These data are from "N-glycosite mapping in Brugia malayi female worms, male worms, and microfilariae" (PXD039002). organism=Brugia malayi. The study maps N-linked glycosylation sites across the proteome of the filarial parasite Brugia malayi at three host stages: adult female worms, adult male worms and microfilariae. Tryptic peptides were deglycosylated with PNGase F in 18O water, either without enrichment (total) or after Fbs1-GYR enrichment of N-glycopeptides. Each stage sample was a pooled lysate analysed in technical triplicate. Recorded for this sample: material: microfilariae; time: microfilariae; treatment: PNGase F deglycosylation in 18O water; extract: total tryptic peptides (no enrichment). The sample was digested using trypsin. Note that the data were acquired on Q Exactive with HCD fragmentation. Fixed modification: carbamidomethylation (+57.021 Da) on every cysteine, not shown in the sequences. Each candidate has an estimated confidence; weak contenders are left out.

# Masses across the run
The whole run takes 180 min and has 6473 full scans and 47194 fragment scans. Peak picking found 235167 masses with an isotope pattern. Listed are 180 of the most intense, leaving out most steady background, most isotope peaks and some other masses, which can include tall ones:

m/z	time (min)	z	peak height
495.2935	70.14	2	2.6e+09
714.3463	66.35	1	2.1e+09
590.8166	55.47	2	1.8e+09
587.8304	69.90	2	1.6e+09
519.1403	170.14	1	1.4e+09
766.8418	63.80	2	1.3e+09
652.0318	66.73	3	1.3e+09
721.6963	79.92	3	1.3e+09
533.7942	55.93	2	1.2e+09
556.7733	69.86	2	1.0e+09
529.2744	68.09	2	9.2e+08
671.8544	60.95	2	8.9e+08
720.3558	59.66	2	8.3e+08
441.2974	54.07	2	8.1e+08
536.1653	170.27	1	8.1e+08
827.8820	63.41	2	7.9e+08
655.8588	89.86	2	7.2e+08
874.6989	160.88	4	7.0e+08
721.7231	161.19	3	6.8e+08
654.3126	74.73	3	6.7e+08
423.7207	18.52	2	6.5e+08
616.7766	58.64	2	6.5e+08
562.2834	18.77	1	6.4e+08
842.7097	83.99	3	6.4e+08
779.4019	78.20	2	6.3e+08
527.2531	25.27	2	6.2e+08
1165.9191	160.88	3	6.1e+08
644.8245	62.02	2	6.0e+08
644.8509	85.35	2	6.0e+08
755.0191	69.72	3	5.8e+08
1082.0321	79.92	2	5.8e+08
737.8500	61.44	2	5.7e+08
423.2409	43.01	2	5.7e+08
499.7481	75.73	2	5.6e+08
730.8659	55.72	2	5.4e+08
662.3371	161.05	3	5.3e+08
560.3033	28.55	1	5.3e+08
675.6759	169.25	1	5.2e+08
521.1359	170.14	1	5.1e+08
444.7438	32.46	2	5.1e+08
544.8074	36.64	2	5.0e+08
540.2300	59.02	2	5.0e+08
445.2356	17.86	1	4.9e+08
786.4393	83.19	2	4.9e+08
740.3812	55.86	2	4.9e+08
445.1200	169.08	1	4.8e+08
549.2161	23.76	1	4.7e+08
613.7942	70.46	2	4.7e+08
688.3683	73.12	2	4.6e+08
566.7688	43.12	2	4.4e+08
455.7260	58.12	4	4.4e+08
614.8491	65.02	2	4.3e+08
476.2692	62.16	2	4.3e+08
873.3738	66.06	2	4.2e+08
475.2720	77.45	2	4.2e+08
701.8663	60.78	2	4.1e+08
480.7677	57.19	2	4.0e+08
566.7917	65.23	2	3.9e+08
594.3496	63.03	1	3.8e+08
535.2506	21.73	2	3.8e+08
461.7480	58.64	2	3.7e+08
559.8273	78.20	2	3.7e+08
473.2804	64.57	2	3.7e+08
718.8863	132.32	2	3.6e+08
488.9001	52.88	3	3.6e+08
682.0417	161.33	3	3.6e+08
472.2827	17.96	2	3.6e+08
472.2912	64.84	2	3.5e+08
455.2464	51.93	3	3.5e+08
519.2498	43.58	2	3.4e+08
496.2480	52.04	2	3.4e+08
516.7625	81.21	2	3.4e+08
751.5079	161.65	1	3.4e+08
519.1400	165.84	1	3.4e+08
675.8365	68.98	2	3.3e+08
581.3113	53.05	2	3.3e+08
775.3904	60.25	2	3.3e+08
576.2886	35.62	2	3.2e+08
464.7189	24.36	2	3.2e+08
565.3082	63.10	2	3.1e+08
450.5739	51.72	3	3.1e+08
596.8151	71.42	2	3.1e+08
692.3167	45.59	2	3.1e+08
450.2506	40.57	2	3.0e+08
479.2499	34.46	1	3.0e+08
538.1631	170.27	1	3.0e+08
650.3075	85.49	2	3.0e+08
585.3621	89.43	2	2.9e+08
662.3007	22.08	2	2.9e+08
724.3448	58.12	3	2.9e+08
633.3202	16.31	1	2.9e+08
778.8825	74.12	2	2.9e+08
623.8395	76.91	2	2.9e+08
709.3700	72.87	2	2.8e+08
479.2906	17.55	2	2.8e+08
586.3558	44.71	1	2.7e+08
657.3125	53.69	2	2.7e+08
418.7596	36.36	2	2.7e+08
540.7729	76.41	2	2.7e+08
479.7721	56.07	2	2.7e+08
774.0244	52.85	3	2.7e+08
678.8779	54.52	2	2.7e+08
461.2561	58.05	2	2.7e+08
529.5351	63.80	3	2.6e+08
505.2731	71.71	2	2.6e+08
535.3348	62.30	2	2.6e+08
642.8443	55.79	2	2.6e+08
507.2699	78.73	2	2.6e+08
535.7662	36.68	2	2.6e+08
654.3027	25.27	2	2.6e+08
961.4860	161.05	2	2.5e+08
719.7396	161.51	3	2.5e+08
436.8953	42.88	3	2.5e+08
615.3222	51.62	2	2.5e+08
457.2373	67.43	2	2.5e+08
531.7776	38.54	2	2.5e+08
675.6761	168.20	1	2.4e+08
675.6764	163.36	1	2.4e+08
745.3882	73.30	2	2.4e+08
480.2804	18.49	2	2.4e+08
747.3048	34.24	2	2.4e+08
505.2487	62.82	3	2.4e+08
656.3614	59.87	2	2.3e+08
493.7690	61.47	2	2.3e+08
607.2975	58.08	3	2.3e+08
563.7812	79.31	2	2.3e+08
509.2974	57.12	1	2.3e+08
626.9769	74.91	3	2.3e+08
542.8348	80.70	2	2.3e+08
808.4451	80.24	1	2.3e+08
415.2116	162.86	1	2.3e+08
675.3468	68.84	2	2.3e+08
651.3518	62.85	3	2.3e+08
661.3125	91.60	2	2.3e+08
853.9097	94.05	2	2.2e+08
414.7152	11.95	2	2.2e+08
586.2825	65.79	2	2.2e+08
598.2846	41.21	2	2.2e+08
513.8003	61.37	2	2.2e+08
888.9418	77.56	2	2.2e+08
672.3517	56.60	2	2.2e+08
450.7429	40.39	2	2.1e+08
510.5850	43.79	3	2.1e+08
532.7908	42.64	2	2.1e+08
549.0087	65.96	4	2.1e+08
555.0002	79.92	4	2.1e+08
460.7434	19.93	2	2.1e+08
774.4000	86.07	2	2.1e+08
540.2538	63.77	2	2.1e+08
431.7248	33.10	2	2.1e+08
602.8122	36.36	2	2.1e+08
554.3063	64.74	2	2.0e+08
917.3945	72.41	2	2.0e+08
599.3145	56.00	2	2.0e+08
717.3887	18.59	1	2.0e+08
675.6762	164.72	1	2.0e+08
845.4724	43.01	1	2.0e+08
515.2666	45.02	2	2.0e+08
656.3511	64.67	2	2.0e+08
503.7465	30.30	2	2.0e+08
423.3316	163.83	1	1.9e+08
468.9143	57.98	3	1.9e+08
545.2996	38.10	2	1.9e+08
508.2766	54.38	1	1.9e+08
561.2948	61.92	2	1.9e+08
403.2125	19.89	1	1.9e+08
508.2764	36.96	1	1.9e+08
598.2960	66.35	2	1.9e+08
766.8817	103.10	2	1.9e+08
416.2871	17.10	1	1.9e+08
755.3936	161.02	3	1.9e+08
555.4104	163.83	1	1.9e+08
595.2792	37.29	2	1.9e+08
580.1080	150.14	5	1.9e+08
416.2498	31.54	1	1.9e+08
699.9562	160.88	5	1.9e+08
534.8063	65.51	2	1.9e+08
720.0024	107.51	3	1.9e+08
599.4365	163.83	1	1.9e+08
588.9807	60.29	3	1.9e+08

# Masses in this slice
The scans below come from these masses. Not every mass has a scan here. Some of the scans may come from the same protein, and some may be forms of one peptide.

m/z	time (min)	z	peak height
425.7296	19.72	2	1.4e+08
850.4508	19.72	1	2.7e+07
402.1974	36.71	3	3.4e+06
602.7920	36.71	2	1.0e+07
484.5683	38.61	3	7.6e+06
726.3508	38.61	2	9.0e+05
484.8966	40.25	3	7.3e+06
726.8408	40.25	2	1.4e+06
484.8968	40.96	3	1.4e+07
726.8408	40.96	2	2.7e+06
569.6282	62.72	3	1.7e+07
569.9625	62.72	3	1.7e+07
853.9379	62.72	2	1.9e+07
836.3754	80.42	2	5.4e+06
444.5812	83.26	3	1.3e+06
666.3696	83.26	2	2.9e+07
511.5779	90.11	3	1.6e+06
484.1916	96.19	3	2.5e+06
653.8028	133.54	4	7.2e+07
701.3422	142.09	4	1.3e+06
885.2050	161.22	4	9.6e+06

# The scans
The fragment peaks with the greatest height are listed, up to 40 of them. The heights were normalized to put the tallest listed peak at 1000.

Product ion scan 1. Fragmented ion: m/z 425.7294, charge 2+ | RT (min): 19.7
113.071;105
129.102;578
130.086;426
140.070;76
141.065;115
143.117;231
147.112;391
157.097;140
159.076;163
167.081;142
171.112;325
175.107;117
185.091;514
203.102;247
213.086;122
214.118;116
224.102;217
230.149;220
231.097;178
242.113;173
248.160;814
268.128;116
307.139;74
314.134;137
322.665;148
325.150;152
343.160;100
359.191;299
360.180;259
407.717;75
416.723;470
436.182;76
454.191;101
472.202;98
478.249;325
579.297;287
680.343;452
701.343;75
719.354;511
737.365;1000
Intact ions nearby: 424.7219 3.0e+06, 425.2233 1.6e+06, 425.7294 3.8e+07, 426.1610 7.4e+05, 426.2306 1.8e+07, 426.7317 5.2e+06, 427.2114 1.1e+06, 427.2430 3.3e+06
Suggested sequence: LGTTTETK (0.99)
Ion assignments: y7 at 737.37, y2 at 248.16, y1-H2O at 129.10, int. TT-H2O at 185.09, y7-H2O at 719.35, precursor-H2O++ at 416.72, y6 at 680.34, y1-NH3 at 130.09, y1 at 147.11, y4 at 478.25, b2 at 171.11, y3-H2O at 359.19, y5 at 579.30, y3-NH3 at 360.18, int. TT at 203.10, a2 at 143.12, y2-H2O at 230.15, int. TE at 231.10, int. GT at 159.08, int. TE-H2O at 213.09, int. TT-CO at 175.11, int. GT-H2O at 141.07

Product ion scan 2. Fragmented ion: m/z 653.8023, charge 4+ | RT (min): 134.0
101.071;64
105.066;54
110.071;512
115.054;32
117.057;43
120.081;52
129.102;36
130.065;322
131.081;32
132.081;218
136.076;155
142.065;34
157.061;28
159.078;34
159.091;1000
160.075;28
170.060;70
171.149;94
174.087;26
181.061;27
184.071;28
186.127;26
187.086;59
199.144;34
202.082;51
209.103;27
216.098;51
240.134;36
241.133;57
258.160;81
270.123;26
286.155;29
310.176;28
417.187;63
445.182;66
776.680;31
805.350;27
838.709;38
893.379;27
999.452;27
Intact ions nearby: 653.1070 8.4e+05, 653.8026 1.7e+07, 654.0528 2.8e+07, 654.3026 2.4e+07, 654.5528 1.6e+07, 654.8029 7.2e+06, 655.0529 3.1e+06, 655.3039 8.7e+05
Suggested sequence: not identified

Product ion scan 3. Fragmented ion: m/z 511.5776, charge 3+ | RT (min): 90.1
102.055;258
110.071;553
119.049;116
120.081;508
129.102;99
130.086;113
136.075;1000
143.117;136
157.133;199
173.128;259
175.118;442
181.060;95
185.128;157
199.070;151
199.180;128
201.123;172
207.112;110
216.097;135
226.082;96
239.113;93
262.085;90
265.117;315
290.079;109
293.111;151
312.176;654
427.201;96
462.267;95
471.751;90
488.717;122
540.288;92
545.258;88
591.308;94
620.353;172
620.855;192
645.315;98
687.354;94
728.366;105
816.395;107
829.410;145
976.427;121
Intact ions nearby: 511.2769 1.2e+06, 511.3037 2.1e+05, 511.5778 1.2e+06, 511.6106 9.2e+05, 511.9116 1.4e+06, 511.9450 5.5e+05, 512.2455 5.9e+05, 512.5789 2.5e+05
Suggested sequence: NESLICEFLDHR (0.99)
Ion assignments: y2 at 312.18, immonium H at 110.07, immonium F at 120.08, y1 at 175.12, int. SL-CO at 173.13, immonium E at 102.06, int. SL at 201.12, a2 at 216.10, y7++ at 488.72, y7 at 976.43, int. CE at 290.08, y6 at 816.40, y10++ at 645.32, y3 at 427.20, b2-H2O at 226.08, y5 at 687.35, y4 at 540.29, int. CE-CO at 262.09, y8++ at 545.26

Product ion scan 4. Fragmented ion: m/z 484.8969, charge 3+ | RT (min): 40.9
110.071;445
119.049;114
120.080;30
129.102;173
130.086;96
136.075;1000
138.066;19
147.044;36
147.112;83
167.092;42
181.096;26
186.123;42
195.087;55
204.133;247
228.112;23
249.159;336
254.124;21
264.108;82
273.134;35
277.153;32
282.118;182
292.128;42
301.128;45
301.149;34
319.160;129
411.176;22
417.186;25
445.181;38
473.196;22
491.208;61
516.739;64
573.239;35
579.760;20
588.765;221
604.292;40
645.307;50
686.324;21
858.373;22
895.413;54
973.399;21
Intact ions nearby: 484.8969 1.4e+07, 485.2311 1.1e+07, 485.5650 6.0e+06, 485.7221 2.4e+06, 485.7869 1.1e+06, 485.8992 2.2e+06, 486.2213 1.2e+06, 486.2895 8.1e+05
Suggested sequence: YISGHYQLGDN(+0.98)GK (0.99)
Ion assignments: immonium Y at 136.08, immonium H at 110.07, a2 at 249.16, y2 at 204.13, y11++ at 588.77, int. SGH at 282.12, y1-H2O at 129.10, y3 at 319.16, y1-NH3 at 130.09, y1 at 147.11, int. SGH-H2O at 264.11, y9++ at 516.74, y5 at 491.21, int. GH at 195.09, y8 at 895.41, y12++ at 645.31, int. HY at 301.13, int. GH-CO at 167.09, y2-H2O at 186.12, int. YQ at 292.13, y6 at 604.29, int. SGHY at 445.18, int. HY-CO at 273.13, y3-H2O at 301.15, b2 at 277.15, y5-H2O at 473.20, y11-H2O++ at 579.76

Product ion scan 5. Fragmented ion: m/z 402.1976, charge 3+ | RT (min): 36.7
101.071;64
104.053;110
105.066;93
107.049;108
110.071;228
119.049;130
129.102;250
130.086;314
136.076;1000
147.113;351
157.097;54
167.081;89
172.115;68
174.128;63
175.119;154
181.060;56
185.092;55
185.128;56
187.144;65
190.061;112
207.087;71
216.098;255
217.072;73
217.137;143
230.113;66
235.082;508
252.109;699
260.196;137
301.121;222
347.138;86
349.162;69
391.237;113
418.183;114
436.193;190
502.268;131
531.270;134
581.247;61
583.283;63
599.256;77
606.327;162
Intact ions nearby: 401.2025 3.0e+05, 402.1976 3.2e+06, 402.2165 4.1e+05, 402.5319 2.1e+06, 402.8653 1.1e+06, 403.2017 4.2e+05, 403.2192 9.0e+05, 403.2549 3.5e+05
Suggested sequence: NHPSYSQMIK (0.99)
Ion assignments: immonium Y at 136.08, b2 at 252.11, b2-NH3 at 235.08, y1 at 147.11, y1-NH3 at 130.09, int. SQ at 216.10, y1-H2O at 129.10, immonium H at 110.07, b4 at 436.19, y5 at 606.33, y2 at 260.20, y4-NH3 at 502.27, b4-H2O at 418.18, y3 at 391.24, immonium M at 104.05, int. PS-H2O at 167.08, int. SQM at 347.14, b5 at 599.26, b3 at 349.16, immonium Q at 101.07, b5-H2O at 581.25, int. PS at 185.09, int. PS-CO at 157.10

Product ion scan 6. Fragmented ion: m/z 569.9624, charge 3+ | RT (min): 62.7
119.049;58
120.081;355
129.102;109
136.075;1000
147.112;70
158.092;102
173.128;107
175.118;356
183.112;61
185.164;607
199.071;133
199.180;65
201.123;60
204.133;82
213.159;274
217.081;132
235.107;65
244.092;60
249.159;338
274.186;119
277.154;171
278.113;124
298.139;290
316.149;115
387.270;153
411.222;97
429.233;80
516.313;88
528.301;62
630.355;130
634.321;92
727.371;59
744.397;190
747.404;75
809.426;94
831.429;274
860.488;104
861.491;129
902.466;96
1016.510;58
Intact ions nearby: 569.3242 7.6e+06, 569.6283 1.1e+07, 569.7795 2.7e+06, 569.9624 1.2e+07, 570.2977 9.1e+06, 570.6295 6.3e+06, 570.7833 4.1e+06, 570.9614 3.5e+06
Suggested sequence: IVDTVYNASNNELVR with an M+1 precursor (0.99)
Ion assignments: immonium Y at 136.08, a2 at 185.16, y1 at 175.12, int. VDT-H2O at 298.14, b2 at 213.16, y7 at 831.43, y6 at 744.40, y3 at 387.27, int. DT-H2O at 199.07, int. DT at 217.08, y5 at 630.36, int. YN at 278.11, y2 at 274.19, int. VDT at 316.15, int. TV-CO at 173.13, y1-NH3 at 158.09, b4-H2O at 411.22, y8 at 902.47, y4 at 516.31, b4 at 429.23, b5 at 528.30, int. TV-H2O at 183.11, int. TV at 201.12, int. NE at 244.09, y6-NH3 at 727.37, y9 at 1016.51

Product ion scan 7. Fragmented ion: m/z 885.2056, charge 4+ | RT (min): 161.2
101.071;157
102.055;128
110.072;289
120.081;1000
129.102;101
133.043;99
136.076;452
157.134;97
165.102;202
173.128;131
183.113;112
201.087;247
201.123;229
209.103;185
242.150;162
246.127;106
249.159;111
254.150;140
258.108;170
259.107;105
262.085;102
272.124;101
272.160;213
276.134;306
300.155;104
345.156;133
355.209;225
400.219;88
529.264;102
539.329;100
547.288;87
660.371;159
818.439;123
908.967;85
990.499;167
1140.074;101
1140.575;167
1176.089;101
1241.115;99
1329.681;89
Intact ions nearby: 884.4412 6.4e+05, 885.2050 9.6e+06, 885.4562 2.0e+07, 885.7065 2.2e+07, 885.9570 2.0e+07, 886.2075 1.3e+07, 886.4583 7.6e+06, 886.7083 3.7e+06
Suggested sequence: FQSLAISALQEAAEVYLTCLFEDTNLAAIHAK (0.90)
Ion assignments: immonium F at 120.08, immonium Y at 136.08, b2 at 276.13, immonium H at 110.07, int. EA at 201.09, y2-NH3 at 201.12, y3 at 355.21, int. SLA at 272.16, int. HA at 209.10, int. QE at 258.11, y17++ at 990.50, y20++ isotope at 1140.58, int. LQ at 242.15, b6 at 660.37, immonium Q at 101.07, int. SLA-H2O at 254.15, b3-H2O at 345.16, immonium E at 102.06, b8 at 818.44, b2-NH3 at 259.11, int. AEV at 300.16, int. TC at 262.09, int. EAA at 272.12, y1-H2O at 129.10, y20++ at 1140.07, y5 at 539.33, immonium C(cam) at 133.04, y12 at 1329.68, int. QSLA at 400.22, b5 at 547.29, y16++ at 908.97

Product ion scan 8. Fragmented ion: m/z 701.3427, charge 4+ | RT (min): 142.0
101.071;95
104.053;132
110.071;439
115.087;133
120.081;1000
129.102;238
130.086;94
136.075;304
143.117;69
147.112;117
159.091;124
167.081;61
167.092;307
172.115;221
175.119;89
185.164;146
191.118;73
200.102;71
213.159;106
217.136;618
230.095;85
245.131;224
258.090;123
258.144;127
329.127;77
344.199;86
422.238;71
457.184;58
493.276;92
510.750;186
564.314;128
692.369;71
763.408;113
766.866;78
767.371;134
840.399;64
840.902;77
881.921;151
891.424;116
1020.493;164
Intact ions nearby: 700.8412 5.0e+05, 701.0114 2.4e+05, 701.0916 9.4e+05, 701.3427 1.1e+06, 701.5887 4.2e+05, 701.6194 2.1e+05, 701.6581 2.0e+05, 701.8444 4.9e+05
Suggested sequence: no confident match

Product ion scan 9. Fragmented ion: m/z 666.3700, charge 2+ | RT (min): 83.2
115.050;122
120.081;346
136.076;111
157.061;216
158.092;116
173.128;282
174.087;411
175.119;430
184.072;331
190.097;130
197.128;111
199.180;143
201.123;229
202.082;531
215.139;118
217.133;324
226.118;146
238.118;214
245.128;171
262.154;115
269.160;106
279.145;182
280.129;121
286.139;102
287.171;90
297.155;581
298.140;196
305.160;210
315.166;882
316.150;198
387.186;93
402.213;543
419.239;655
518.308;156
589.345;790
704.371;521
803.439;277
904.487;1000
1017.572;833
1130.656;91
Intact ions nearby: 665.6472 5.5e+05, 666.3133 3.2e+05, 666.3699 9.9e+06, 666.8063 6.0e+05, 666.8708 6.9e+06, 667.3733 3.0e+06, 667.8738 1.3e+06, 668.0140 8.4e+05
Suggested sequence: NSIITVDAVPFR (0.99)
Ion assignments: y8 at 904.49, b3 at 315.17, y9 at 1017.57, y5 at 589.35, y3 at 419.24, b3-H2O at 297.16, y3-NH3 at 402.21, b2 at 202.08, y6 at 704.37, y1 at 175.12, a2 at 174.09, immonium F at 120.08, b2-H2O at 184.07, int. PF-CO at 217.13, int. SI-CO at 173.13, y7 at 803.44, int. SI at 201.12, y2-NH3 at 305.16, int. TVD at 316.15, b3-NH3 at 298.14, int. PF at 245.13, y4 at 518.31, int. IT at 215.14, y1-NH3 at 158.09, int. VP at 197.13, int. VDA at 286.14, int. TVDA at 387.19, y10 at 1130.66, a3 at 287.17

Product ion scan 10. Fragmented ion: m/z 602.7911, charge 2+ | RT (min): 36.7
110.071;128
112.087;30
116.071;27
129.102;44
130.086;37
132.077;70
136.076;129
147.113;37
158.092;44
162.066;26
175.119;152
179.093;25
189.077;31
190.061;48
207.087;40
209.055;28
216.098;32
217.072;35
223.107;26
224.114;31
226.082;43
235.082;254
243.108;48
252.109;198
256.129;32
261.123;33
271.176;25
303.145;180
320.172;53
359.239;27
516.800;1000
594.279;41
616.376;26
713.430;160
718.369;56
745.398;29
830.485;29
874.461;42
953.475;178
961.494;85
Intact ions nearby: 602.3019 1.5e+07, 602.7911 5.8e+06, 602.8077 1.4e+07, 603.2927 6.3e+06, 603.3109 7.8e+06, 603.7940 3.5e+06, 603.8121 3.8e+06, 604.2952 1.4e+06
Suggested sequence: NHPSYSQMIK (0.60)
Ion assignments: b2-NH3 at 235.08, b2 at 252.11, y8 at 953.48, immonium Y at 136.08, immonium H at 110.07, y1-H2O at 129.10, precursor-NH3++ at 594.28, y1 at 147.11, y1-NH3 at 130.09, a2 at 224.11

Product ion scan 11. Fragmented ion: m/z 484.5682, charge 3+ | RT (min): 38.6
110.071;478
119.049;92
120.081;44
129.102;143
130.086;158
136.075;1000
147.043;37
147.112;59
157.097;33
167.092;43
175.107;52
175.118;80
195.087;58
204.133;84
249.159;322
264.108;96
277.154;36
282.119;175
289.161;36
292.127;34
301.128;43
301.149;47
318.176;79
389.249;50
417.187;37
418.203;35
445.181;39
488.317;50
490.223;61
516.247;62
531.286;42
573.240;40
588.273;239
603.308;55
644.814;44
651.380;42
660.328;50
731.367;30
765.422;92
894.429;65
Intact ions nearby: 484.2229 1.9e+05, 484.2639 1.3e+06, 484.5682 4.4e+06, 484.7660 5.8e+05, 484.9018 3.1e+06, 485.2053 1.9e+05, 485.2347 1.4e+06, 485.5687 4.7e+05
Relative to scan 4, the neutral mass is about 0.99 Da lighter. The peaks in common include that scan's b2, y1 and y2. Moved by the same mass, divided by the ion's charge: scan 4's y3 to 318.18, y5 to 490.22, y6 to 603.31, y8 to 894.43, y9++ to 516.25.
Suggested sequence: YISGHYQLGDNGK (0.99)
Ion assignments: immonium Y at 136.08, immonium H at 110.07, a2 at 249.16, y11++ at 588.27, int. SGH at 282.12, y1-NH3 at 130.09, y1-H2O at 129.10, int. SGH-H2O at 264.11, y2 at 204.13, y3 at 318.18, y8 at 894.43, y9++ at 516.25, y5 at 490.22, y1 at 147.11, int. GH at 195.09, y6 at 603.31, y3-NH3 at 301.15, y12++ at 644.81, int. HY at 301.13, int. GH-CO at 167.09, int. SGHY at 445.18, b2 at 277.15, int. YQ at 292.13, y7 at 731.37

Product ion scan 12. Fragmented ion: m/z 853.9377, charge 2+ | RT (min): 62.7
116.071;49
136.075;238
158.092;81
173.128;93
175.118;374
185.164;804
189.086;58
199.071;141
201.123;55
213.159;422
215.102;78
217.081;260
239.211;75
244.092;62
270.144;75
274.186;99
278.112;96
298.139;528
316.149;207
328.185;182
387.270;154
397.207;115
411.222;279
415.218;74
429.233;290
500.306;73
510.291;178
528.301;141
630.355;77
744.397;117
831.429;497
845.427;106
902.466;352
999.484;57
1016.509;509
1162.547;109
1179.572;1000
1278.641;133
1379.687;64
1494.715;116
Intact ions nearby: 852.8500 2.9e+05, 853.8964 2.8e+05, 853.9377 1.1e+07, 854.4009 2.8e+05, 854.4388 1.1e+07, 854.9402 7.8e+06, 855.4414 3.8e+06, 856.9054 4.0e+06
Suggested sequence: IVDTVYNASNNELVR (0.99)
Ion assignments: y10 at 1179.57, a2 at 185.16, int. VDT-H2O at 298.14, y9 at 1016.51, y7 at 831.43, b2 at 213.16, y1 at 175.12, y8 at 902.47, b4 at 429.23, b4-H2O at 411.22, int. DT at 217.08, immonium Y at 136.08, int. VDT at 316.15, b3 at 328.19, b5-H2O at 510.29, y3 at 387.27, b5 at 528.30, int. DT-H2O at 199.07, y11 at 1278.64, y6 at 744.40, y13 at 1494.72, y10-NH3 at 1162.55, precursor-NH3++ at 845.43, y2 at 274.19, int. YN at 278.11, int. TV-CO at 173.13, y1-NH3 at 158.09, int. VD at 215.10, y5 at 630.36, int. VDTV at 415.22, a5 at 500.31, y12 at 1379.69, int. NE at 244.09, int. DT-CO at 189.09, y9-NH3 at 999.48, int. TV at 201.12

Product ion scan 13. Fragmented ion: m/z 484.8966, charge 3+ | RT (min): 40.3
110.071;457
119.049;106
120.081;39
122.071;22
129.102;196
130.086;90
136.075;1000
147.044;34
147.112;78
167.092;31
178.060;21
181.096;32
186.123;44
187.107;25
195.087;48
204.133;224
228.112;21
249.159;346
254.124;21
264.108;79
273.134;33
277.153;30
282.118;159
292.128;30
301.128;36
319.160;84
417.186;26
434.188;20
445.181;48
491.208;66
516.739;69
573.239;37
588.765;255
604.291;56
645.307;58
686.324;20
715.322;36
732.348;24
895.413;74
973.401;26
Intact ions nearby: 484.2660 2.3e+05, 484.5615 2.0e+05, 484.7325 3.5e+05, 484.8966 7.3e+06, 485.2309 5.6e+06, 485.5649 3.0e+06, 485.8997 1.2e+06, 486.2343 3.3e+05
Same precursor as scan 4. The peaks in common include that scan's y2, y3, y5, y6, y8, y9++, y11++ and y12++.
Suggested sequence: YISGHYQLGDN(+0.98)GK (0.99)
Ion assignments: immonium Y at 136.08, immonium H at 110.07, a2 at 249.16, y11++ at 588.77, y2 at 204.13, y1-H2O at 129.10, int. SGH at 282.12, y1-NH3 at 130.09, y3 at 319.16, int. SGH-H2O at 264.11, y1 at 147.11, y8 at 895.41, y9++ at 516.74, y5 at 491.21, y12++ at 645.31, y6 at 604.29, int. SGHY at 445.18, int. GH at 195.09, y2-H2O at 186.12, int. HY at 301.13, y7-NH3 at 715.32, int. HY-CO at 273.13, int. GH-CO at 167.09, b2 at 277.15, int. YQ at 292.13, y2-NH3 at 187.11, y7 at 732.35, y4 at 434.19

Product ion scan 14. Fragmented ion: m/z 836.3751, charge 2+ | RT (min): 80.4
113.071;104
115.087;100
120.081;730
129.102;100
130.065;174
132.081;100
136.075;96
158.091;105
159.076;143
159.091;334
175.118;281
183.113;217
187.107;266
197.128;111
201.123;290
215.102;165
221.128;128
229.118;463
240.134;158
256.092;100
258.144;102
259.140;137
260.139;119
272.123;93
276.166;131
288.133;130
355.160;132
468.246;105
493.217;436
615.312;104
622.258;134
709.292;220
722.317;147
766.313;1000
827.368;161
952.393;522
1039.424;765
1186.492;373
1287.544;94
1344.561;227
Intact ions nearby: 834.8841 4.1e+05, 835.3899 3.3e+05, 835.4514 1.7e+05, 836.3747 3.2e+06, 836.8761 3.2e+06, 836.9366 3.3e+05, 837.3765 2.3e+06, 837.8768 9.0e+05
Suggested sequence: LDVGTFSWGSEGCTR (0.99)
Ion assignments: y7 at 766.31, y9 at 1039.42, immonium F at 120.08, y8 at 952.39, b2 at 229.12, y4 at 493.22, y10 at 1186.49, immonium W at 159.09, a2 at 201.12, y1 at 175.12, int. DV-CO at 187.11, y12 at 1344.56, y6 at 709.29, int. DV at 215.10, precursor-H2O++ at 827.37, int. VGT-H2O at 240.13, y13++ at 722.32, int. GT at 159.08, y2-NH3 at 259.14, y5 at 622.26, y2 at 276.17, b5-H2O at 468.25, y1-NH3 at 158.09, b6-H2O at 615.31, int. VGT at 258.14, y11 at 1287.54, int. DVG at 272.12

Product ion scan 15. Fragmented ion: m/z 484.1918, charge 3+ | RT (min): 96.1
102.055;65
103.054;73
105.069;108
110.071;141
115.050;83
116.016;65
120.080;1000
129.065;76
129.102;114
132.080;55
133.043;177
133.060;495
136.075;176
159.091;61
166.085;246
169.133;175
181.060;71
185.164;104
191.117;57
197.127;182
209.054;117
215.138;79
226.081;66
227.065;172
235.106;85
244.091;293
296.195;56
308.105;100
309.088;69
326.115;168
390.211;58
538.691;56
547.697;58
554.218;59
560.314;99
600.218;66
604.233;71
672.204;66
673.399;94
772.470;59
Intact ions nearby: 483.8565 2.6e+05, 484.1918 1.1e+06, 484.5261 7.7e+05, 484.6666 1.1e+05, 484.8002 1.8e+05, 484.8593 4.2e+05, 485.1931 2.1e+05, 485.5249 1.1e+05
Suggested sequence: unassigned

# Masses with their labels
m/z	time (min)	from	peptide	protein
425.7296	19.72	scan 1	LGTTTETK	Linker histone H1 and H5 family protein (A0A5K1US30)
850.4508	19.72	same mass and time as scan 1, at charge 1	LGTTTETK	Linker histone H1 and H5 family protein (A0A5K1US30)
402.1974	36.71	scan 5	NHPSYSQMIK	Linker histone H1 and H5 family protein (A0A5K1US30)
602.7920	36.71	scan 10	NHPSYSQMIK (uncertain)	Linker histone H1 and H5 family protein (A0A5K1US30), if the peptide is right
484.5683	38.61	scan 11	YISGHYQLGDNGK	Linker histone H1 and H5 family protein (A0A5K1US30)
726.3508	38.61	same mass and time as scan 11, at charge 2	YISGHYQLGDNGK	Linker histone H1 and H5 family protein (A0A5K1US30)
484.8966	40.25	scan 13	YISGHYQLGDN(+0.98)GK	Linker histone H1 and H5 family protein (A0A5K1US30)
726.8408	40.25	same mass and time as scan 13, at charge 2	YISGHYQLGDN(+0.98)GK	Linker histone H1 and H5 family protein (A0A5K1US30)
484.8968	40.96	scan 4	YISGHYQLGDN(+0.98)GK	Linker histone H1 and H5 family protein (A0A5K1US30)
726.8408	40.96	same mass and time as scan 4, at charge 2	YISGHYQLGDN(+0.98)GK	Linker histone H1 and H5 family protein (A0A5K1US30)
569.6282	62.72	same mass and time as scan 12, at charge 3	IVDTVYNASNNELVR	bma-rps-8
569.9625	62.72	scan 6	IVDTVYNASNNELVR with an M+1 precursor	bma-rps-8
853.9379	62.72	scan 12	IVDTVYNASNNELVR	bma-rps-8
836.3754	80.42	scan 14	LDVGTFSWGSEGCTR	bma-rps-8
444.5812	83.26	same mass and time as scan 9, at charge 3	NSIITVDAVPFR	bma-rps-8
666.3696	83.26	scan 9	NSIITVDAVPFR	bma-rps-8
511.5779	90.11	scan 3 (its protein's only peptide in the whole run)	NESLICEFLDHR	Bma-swsn-7 (rests on one peptide)
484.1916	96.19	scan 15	unassigned	-
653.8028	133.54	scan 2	unassigned	-
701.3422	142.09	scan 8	unassigned	-
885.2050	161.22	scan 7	FQSLAISALQEAAEVYLTCLFEDTNLAAIHAK	Bm12920 (A0A1I9G623)

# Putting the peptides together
- Scans 1, 4, 5, 11 and 13: 3 peptides of Linker histone H1 and H5 family protein (Bm2311, A0A5K1US30). These scans cover residues 46-55, 75-87 and 120-127 of its 146 residues. Scan 10 may belong here too.
- Scans 6, 9, 12 and 14: 3 peptides of 40S ribosomal protein S8 (bma-rps-8, A0A0K0J019). These scans cover residues 60-74, 78-92 and 99-110 of its 208 residues.